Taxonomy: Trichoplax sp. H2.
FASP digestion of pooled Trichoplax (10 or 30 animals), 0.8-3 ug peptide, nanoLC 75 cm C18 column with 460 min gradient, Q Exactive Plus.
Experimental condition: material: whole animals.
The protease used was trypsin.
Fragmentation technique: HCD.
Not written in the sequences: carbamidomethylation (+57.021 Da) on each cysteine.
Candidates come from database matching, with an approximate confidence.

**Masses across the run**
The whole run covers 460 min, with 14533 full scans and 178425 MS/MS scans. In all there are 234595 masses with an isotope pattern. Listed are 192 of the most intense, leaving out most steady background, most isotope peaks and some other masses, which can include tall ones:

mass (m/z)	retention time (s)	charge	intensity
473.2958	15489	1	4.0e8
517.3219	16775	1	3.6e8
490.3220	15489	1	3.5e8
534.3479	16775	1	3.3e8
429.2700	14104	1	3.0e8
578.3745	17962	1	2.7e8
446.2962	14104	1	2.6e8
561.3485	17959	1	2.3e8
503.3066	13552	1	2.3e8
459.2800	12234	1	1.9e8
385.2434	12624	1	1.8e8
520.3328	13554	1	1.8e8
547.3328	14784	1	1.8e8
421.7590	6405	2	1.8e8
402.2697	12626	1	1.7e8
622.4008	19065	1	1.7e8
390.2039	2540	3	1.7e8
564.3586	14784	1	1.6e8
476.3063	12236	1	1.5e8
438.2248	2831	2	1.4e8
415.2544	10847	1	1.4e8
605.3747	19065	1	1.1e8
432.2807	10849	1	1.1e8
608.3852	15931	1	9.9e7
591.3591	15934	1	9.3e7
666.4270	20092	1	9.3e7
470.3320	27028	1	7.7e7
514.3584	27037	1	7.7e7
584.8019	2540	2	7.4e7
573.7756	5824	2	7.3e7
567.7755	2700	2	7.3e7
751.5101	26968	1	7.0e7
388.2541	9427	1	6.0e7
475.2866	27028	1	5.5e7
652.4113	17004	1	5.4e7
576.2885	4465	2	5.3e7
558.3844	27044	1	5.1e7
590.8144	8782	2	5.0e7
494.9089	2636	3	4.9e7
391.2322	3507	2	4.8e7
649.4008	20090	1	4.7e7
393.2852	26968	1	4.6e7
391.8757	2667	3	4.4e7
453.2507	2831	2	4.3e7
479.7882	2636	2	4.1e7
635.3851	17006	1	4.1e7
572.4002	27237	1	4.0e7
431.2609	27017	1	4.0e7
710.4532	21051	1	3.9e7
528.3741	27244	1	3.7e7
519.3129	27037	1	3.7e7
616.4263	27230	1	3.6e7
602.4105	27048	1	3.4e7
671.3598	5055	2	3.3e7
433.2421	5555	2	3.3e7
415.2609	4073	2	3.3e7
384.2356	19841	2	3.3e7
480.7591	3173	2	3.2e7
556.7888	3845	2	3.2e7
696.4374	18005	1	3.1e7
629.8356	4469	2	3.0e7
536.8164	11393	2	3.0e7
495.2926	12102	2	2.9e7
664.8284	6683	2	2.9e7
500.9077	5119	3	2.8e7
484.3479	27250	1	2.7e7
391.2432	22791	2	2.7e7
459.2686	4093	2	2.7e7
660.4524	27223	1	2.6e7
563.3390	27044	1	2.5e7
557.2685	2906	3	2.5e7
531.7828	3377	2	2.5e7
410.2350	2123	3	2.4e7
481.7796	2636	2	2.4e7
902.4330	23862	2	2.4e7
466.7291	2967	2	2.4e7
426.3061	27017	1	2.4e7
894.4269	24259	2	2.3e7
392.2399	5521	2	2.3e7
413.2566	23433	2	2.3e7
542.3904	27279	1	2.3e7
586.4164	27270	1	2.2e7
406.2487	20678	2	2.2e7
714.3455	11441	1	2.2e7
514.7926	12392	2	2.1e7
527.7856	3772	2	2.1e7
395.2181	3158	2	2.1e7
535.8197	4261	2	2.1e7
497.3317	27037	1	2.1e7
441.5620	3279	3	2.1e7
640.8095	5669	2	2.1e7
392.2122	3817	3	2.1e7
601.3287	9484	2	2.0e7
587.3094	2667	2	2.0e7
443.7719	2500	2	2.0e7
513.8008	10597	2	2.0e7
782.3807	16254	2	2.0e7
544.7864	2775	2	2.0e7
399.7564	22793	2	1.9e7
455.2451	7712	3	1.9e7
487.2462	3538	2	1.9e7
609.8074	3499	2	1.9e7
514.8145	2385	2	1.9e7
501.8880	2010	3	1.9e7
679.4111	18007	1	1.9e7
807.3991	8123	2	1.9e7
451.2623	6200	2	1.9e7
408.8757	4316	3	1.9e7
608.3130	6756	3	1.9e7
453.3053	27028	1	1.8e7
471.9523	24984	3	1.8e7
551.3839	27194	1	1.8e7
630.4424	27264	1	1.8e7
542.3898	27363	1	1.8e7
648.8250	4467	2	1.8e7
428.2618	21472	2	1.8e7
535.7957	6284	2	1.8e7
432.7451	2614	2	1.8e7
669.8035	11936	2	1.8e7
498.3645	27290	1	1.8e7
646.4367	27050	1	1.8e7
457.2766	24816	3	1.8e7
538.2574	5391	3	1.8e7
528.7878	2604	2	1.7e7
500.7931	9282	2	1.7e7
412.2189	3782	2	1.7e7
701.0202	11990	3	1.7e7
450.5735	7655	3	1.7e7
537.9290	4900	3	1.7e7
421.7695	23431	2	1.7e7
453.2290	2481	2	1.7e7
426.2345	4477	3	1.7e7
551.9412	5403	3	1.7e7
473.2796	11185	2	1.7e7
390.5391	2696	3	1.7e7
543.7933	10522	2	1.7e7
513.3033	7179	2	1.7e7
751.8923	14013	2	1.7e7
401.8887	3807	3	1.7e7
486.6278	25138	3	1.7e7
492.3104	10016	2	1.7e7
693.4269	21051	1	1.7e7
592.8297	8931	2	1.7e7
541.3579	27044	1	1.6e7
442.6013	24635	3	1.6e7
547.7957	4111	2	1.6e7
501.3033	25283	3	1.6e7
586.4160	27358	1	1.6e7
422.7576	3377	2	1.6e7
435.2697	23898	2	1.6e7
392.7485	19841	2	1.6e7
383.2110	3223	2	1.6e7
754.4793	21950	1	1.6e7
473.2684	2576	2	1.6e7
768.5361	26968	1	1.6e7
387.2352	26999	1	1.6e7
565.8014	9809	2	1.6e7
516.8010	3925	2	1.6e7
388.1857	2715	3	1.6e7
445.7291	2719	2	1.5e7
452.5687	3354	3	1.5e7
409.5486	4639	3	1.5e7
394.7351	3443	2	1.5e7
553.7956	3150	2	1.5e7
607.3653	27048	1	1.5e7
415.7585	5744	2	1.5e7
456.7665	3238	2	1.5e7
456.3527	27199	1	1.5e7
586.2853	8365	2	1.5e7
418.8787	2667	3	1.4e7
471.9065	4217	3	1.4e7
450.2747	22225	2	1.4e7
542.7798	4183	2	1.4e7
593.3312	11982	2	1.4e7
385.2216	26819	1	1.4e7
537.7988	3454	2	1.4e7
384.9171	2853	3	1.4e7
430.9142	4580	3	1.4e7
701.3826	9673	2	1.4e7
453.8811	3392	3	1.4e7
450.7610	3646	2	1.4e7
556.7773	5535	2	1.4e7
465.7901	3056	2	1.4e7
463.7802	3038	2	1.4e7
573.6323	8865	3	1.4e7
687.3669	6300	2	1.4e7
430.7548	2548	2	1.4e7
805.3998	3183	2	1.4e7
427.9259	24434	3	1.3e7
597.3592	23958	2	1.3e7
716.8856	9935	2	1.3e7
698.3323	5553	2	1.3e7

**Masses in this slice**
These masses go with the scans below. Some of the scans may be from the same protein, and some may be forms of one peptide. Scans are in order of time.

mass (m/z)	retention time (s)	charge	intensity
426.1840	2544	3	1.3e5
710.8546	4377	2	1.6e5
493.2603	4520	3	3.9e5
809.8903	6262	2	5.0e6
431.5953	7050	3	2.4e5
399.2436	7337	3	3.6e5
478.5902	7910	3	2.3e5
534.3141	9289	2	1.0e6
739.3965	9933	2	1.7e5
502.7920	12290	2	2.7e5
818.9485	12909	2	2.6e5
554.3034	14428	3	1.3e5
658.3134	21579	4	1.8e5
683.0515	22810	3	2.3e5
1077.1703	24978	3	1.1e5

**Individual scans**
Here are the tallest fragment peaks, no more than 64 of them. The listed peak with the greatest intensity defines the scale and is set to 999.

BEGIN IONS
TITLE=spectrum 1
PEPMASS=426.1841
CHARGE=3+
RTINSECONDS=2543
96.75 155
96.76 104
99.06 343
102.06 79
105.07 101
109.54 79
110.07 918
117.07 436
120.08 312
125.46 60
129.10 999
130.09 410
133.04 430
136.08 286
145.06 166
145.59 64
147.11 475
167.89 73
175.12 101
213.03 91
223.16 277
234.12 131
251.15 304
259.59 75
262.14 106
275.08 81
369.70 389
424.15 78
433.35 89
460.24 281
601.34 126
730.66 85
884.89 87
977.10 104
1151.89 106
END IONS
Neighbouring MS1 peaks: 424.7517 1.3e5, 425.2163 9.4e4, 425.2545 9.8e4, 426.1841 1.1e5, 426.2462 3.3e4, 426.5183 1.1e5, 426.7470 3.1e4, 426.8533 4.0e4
Top hit: GSCNFHNPTDK [high]
Source protein: Carboxypeptidase (TRIADDRAFT_51073, B3SBA2, Trichoplax adhaerens)
Fragment ions: y1+ = 147.11, y2+ = 262.14, y4+ = 460.24, b2+ = 145.06, y1-H2O+ = 129.10, y1-NH3+ = 130.09, a2+ = 117.07, H immonium = 110.07, F immonium = 120.08, C(cam) immonium = 133.04

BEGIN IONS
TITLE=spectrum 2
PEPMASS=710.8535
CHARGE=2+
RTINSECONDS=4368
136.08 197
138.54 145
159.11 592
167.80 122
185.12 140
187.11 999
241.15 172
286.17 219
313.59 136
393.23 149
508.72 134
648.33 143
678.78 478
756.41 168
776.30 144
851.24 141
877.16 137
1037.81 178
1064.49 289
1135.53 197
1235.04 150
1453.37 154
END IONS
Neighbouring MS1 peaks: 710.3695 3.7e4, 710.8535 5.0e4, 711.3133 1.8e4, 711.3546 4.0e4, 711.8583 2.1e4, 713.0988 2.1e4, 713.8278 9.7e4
Top hit: SVVATNNSSLESGR [high]
Source protein: Protein kinase domain-containing protein (TRIADDRAFT_23127, B3RTD3, Trichoplax adhaerens)
Fragment ions: y6+ = 648.33, y10+ = 1064.49, y11+ = 1135.53, b2+ = 187.11, b3+ = 286.17, a2+ = 159.11

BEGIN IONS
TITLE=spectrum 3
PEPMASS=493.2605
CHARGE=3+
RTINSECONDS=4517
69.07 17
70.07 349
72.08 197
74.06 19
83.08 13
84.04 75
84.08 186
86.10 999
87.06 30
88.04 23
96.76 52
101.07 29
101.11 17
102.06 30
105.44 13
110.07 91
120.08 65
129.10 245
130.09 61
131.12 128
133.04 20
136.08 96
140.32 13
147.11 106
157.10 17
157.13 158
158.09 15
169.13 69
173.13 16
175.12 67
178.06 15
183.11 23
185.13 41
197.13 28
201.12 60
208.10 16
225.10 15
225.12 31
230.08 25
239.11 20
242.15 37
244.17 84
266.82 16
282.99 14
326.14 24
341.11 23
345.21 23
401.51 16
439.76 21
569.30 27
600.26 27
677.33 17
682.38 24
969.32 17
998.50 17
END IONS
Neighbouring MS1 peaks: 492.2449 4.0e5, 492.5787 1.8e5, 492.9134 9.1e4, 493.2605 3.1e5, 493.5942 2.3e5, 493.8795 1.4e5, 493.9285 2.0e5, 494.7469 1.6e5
Top hit: LQDNEPVISHTPK [very high]
Source protein: Myotubularin-related protein 13 (TRIADDRAFT_51481, B3RJB7, Trichoplax adhaerens)
Fragment ions: y1+ = 147.11, y1++ = 74.06, y2+ = 244.17, y3+ = 345.21, y5+ = 569.30, y6+ = 682.38, y8++ = 439.76, b2+ = 242.15, b5+ = 600.26, y1-H2O+ = 129.10, y1-NH3+ = 130.09, b2-NH3+ = 225.12, int(PV-CO) = 169.13, int(IS-CO) = 173.13, int(IS-H2O) = 183.11, int(PV) = 197.13, int(IS) = 201.12, int(SH) = 225.10, int(DN) = 230.08, int(HT) = 239.11, int(SHT) = 326.14, P immonium = 70.07, V immonium = 72.08, E-H2O immonium = 84.04, K-NH3 immonium = 84.08, L/I immonium = 86.10, N immonium = 87.06, D immonium = 88.04, Q immonium = 101.07, K immonium = 101.11, E immonium = 102.06, H immonium = 110.07

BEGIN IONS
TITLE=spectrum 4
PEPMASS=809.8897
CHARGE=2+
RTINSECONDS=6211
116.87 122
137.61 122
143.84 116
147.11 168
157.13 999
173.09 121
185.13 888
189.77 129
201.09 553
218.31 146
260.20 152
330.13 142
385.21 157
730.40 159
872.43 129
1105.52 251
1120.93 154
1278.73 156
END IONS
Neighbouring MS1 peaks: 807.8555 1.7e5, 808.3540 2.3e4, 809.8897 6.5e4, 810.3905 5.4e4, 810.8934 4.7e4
Top hit: AIAEESCQENVQLK [high]
Source protein: I/LWEQ domain-containing protein (TRIADDRAFT_59009, B3S4A0, Trichoplax adhaerens)
Fragment ions: y1+ = 147.11, y2+ = 260.20, y6+ = 730.40, y9+ = 1105.52, b2+ = 185.13, b4+ = 385.21, a2+ = 157.13, int(AE-CO) = 173.09, int(AE) = 201.09, int(AEE) = 330.13

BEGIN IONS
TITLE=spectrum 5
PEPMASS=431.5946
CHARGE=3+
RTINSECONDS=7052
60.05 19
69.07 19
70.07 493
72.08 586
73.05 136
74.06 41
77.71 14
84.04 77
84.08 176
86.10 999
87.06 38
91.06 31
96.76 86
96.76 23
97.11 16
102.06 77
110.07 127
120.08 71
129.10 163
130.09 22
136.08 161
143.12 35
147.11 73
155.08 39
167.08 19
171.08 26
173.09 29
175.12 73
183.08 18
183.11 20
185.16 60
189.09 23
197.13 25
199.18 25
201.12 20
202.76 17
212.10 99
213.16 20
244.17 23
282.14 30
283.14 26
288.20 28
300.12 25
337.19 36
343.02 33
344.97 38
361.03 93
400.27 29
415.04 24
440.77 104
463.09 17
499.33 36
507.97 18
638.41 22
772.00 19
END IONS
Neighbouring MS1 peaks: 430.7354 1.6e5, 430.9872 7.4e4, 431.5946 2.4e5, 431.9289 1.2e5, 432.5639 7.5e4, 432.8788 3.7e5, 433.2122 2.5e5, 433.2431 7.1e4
Top hit: EAVIPNAVVRPK [high]
Source protein: Non-structural maintenance of chromosomes element 4 (TRIADDRAFT_61430, B3SAY9, Trichoplax adhaerens)
Fragment ions: y1+ = 147.11, y1++ = 74.06, y2+ = 244.17, y3+ = 400.27, y4+ = 499.33, y8++ = 440.77, y1-H2O+ = 129.10, y1-NH3+ = 130.09, b2-H2O+ = 183.08, b3-H2O+ = 282.14, a1+ = 102.06, a2+ = 173.09, int(VI-CO) = 185.16, int(PN) = 212.10, int(VI) = 213.16, int(PNA) = 283.14, P immonium = 70.07, V immonium = 72.08, E-H2O immonium = 84.04, K-NH3 immonium = 84.08, L/I immonium = 86.10, N immonium = 87.06

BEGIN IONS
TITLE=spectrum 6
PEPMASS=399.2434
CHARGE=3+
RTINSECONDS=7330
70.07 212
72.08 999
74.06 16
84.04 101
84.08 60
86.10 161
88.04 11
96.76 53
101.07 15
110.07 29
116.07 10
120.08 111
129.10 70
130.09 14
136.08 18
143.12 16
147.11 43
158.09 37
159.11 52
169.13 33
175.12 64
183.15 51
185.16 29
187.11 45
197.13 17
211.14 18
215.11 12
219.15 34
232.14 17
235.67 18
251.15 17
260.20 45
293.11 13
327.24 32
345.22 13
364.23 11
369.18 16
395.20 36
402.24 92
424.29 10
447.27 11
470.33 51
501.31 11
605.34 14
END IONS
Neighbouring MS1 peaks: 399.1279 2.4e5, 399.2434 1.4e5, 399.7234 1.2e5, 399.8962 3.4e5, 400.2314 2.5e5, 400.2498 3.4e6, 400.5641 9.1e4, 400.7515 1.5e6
Top hit: KVVPVGDVGLGR [very high]
Source protein: JmjC domain-containing protein (TRIADDRAFT_57484, B3RZK0, Trichoplax adhaerens)
Fragment ions: y1+ = 175.12, y2+ = 232.14, y3+ = 345.22, y4+ = 402.24, y5+ = 501.31, b3+ = 327.24, b4+ = 424.29, y1-NH3+ = 158.09, y2-NH3+ = 215.11, b2-NH3+ = 211.14, int(VP-CO) = 169.13, int(VP) = 197.13, int(PVGD) = 369.18, P immonium = 70.07, V immonium = 72.08, K-NH3 immonium = 84.08, L/I immonium = 86.10, D immonium = 88.04

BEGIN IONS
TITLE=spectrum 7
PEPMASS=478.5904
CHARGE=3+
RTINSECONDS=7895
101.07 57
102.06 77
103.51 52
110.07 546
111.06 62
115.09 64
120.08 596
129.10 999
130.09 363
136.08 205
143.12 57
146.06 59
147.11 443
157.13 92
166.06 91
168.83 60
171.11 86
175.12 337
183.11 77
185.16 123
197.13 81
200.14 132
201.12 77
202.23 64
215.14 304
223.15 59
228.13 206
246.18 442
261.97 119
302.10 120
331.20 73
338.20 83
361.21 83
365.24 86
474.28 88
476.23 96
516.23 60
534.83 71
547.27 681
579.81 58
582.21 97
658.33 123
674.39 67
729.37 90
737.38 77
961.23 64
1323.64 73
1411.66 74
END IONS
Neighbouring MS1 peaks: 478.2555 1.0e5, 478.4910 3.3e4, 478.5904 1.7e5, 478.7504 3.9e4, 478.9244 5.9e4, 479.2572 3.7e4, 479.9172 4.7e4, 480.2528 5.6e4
Top hit: no peptide assigned

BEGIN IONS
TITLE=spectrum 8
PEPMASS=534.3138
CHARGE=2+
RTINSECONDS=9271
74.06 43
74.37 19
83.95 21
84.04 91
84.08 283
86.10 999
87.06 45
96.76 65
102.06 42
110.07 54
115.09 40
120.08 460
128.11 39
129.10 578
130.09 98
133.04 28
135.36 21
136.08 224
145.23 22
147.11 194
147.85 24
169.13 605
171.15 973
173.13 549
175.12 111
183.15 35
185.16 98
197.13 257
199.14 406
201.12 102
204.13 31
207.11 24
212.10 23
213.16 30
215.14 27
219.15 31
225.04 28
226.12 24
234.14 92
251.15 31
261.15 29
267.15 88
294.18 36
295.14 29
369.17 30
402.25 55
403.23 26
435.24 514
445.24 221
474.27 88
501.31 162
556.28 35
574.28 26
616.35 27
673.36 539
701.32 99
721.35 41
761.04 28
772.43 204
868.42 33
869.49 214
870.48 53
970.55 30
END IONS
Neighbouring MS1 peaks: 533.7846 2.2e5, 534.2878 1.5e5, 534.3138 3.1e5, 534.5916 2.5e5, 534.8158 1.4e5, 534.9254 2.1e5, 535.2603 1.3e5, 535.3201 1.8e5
Compared with scan 6, the neutral mass is about 128.10 Da lighter. Shared peaks include that scan's y1+, y4+ and y5+. Moved by the same mass: that scan's b3+ to 199.14 (b2+ here).
Top hit: VVPVGDVGLGR [very high]
Source protein: JmjC domain-containing protein (TRIADDRAFT_57484, B3RZK0, Trichoplax adhaerens)
Fragment ions: y1+ = 175.12, y4+ = 402.25, y5+ = 501.31, y6+ = 616.35, y7+ = 673.36, y8+ = 772.43, y9+ = 869.49, y9++ = 435.24, b2+ = 199.14, a2+ = 171.15, int(VP-CO) = 169.13, int(VP) = 197.13, L/I immonium = 86.10
Apparently also in the isolation window: VVFFEPNSK [z=2] - y1+ = 147.11, y2+ = 234.14, y4+ = 445.24, y5+ = 574.28, y6+ = 721.35, y7+ = 868.42

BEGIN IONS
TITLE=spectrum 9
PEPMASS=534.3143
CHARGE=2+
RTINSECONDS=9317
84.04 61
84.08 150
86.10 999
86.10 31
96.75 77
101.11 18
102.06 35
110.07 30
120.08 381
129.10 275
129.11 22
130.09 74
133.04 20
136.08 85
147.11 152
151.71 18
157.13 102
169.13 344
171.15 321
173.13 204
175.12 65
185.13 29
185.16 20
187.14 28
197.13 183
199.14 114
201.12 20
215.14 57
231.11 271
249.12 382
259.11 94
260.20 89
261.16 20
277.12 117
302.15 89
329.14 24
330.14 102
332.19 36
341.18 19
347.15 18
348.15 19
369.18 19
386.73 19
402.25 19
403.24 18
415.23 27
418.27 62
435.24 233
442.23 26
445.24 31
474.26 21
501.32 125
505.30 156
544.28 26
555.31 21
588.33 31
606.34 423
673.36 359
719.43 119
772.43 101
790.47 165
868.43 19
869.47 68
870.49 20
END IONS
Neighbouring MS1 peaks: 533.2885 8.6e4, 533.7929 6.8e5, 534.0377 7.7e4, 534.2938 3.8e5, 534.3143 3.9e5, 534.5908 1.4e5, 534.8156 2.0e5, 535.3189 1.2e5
Same precursor as scan 8. Shared peaks include scan 8's b2+, y1+, y4+, y5+, y7+, y8+, y9+ and y9++.
Top hit: VVPVGDVGLGR [very high]
Source protein: JmjC domain-containing protein (TRIADDRAFT_57484, B3RZK0, Trichoplax adhaerens)
Fragment ions: y1+ = 175.12, y4+ = 402.25, y5+ = 501.32, y7+ = 673.36, y8+ = 772.43, y9+ = 869.47, y9++ = 435.24, b2+ = 199.14, a2+ = 171.15, int(GDVG) = 329.14, int(PVGD) = 369.18, L/I immonium = 86.10
Apparently also in the isolation window: EFALTSGTIK [z=2] - y1+ = 147.11, y2+ = 260.20, b2+ = 277.12, b3+ = 348.15, y4+ = 418.27, y5+ = 505.30, y6+ = 606.34, y7+ = 719.43, y8+ = 790.47

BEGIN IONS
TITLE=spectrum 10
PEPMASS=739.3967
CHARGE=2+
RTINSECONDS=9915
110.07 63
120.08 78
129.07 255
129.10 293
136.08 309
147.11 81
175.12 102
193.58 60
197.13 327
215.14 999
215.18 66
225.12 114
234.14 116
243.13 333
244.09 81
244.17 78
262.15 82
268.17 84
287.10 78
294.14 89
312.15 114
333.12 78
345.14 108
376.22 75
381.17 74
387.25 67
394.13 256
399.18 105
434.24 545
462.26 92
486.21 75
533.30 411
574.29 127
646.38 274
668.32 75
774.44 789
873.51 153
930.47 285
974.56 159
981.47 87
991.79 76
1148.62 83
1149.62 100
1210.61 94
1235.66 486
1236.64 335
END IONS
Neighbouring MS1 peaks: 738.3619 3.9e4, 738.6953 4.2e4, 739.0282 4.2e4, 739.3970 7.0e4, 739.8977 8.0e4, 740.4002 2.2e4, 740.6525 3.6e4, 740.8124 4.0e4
Top hit: EISSSTVQLVTASR [very high]
Source protein: I/LWEQ domain-containing protein (TRIADDRAFT_59009, B3S4A0, Trichoplax adhaerens)
Fragment ions: y1+ = 175.12, y2+ = 262.15, y4+ = 434.24, y5+ = 533.30, y6+ = 646.38, y7+ = 774.44, y8+ = 873.51, y9+ = 974.56, y11+ = 1148.62, y12+ = 1235.66, b2+ = 243.13, b2-H2O+ = 225.12, b3-H2O+ = 312.15, b4-H2O+ = 399.18, b5-H2O+ = 486.21, a2+ = 215.14, y11+ M+1 = 1149.62

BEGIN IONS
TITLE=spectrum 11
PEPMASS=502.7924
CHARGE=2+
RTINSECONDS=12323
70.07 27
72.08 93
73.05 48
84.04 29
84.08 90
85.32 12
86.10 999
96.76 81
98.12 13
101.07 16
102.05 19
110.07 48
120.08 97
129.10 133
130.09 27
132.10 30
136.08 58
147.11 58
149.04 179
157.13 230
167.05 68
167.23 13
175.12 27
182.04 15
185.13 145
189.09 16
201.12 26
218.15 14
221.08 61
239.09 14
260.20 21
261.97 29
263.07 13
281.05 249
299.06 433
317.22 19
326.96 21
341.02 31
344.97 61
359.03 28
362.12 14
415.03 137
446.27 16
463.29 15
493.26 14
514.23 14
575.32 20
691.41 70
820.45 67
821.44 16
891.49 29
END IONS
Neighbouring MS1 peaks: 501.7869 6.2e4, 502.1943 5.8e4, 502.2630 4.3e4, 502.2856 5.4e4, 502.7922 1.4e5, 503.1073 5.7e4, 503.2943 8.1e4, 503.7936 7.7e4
Top hit: no peptide assigned

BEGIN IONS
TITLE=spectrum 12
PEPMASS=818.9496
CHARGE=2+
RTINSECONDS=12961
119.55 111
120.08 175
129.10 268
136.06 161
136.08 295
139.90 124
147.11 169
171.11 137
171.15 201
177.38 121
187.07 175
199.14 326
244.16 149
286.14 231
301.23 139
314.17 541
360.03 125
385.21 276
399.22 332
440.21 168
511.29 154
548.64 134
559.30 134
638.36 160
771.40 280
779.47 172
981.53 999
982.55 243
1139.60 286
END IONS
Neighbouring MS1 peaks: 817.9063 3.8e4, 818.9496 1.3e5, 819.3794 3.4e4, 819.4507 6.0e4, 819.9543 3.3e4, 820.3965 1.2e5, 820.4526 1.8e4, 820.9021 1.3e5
Top hit: unknown

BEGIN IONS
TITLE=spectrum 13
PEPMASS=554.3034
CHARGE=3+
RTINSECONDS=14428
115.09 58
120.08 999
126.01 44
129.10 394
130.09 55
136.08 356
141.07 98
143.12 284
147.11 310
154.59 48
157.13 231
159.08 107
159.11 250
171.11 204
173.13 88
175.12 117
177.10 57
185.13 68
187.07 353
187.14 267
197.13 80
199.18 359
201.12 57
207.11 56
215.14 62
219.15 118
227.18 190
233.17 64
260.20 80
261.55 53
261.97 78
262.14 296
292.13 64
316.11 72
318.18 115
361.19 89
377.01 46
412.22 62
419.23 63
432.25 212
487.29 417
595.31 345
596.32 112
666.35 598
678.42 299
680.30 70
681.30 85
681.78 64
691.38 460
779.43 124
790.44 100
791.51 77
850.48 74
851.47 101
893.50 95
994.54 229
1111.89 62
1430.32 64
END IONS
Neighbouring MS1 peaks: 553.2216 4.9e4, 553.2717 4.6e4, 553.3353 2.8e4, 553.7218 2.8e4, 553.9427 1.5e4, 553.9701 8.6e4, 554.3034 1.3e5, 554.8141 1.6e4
Top hit: unidentified

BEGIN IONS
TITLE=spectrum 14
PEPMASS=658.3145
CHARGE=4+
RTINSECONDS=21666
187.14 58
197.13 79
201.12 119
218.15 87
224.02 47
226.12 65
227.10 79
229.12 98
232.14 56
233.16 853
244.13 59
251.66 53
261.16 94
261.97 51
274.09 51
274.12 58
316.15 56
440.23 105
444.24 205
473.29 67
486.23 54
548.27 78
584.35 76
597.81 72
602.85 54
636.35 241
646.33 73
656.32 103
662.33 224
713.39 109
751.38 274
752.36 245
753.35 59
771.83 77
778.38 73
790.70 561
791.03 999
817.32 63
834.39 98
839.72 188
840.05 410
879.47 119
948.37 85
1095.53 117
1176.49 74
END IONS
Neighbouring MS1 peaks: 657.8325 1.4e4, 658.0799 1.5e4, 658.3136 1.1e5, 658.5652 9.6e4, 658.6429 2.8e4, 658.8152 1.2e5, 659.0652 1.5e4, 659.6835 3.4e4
Top hit: LFDTDRVDDMVEVTDKDYLQGR [very high]
Source protein: JmjC domain-containing protein (TRIADDRAFT_57484, B3RZK0, Trichoplax adhaerens)
Fragment ions: y2+ = 232.14, y4+ = 473.29, y5+ = 636.35, y6+ = 751.38, y7+ = 879.47, y7++ = 440.23, y9+ = 1095.53, y9++ = 548.27, y10++ = 597.81, y11++ = 662.33, y19+++ = 752.36, y20+++ = 790.70, y21+++ = 839.72, b2+ = 261.16, a2+ = 233.16, int(VT) = 201.12, int(VE) = 229.12, int(DK) = 244.13, int(VTD) = 316.15, int(VTDK) = 444.24, int(DRVD) = 486.23, y20+++ M+1 = 791.03, y21+++ M+1 = 840.05

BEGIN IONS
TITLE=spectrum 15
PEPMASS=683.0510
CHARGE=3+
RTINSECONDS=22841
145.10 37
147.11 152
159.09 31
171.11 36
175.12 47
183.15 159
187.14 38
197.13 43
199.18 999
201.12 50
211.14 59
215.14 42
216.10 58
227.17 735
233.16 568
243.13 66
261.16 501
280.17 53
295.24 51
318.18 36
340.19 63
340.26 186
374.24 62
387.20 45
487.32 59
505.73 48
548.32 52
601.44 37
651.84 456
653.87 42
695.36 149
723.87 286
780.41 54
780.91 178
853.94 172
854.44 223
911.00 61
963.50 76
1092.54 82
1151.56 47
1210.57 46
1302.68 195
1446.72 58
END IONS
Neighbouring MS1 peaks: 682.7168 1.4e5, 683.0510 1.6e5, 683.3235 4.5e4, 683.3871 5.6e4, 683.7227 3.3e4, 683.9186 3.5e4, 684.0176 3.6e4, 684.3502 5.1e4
Top hit: no reliable match

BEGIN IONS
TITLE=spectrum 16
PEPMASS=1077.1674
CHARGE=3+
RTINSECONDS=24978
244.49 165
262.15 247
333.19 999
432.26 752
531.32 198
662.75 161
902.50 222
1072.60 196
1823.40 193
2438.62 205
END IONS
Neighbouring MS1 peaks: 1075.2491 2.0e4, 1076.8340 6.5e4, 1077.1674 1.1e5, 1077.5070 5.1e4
Top hit: AVGASASN[Deamidated]FVEVANEMMEGTCGLEELVVASR at M+1 [very low] / AVGASASNFVEVAN[Deamidated]EMMEGTCGLEELVVASR at M+1 [very low]
Source protein: I/LWEQ domain-containing protein (TRIADDRAFT_59009, B3S4A0, Trichoplax adhaerens), if the peptide is right
Fragment ions (best match): y2+ = 262.15, y3+ = 333.19, y4+ = 432.26, y5+ = 531.32, y8+ = 902.50, y10+ = 1072.60

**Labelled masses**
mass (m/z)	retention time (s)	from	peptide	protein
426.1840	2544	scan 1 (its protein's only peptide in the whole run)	GSCNFHNPTDK	Carboxypeptidase (B3SBA2) (rests on one peptide)
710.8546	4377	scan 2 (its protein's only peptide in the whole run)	SVVATNNSSLESGR	Protein kinase domain-containing protein (B3RTD3) (rests on one peptide)
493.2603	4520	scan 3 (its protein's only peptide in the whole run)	LQDNEPVISHTPK	Myotubularin-related protein 13 (B3RJB7) (rests on one peptide)
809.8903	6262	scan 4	AIAEESCQENVQLK	I/LWEQ domain-containing protein (B3S4A0)
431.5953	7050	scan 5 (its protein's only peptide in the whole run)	EAVIPNAVVRPK	Non-structural maintenance of chromosomes element 4 (B3SAY9) (rests on one peptide)
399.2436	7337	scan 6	KVVPVGDVGLGR	JmjC domain-containing protein (B3RZK0)
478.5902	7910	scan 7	not assigned	-
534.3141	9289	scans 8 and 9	VVPVGDVGLGR	JmjC domain-containing protein (B3RZK0)
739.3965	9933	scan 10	EISSSTVQLVTASR	I/LWEQ domain-containing protein (B3S4A0)
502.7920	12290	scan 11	not assigned	-
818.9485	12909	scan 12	not assigned	-
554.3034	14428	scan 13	not assigned	-
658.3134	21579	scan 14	LFDTDRVDDMVEVTDKDYLQGR	JmjC domain-containing protein (B3RZK0)
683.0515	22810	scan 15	not assigned	-
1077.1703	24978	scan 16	AVGASASN[Deamidated]FVEVANEMMEGTCGLEELVVASR at M+1 (only a guess)	I/LWEQ domain-containing protein (B3S4A0), if the peptide is right

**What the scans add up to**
- Scans 4 and 10: 2 peptides of I/LWEQ domain-containing protein (TRIADDRAFT_59009, B3S4A0, Trichoplax adhaerens). These scans cover residues 357-370 and 795-808 of its 936 residues. Scan 16 may belong here too.
- Scans 6, 8, 9 and 14: 3 peptides of JmjC domain-containing protein (TRIADDRAFT_57484, B3RZK0, Trichoplax adhaerens). These scans cover residues 111-122 and 489-510 of its 573 residues.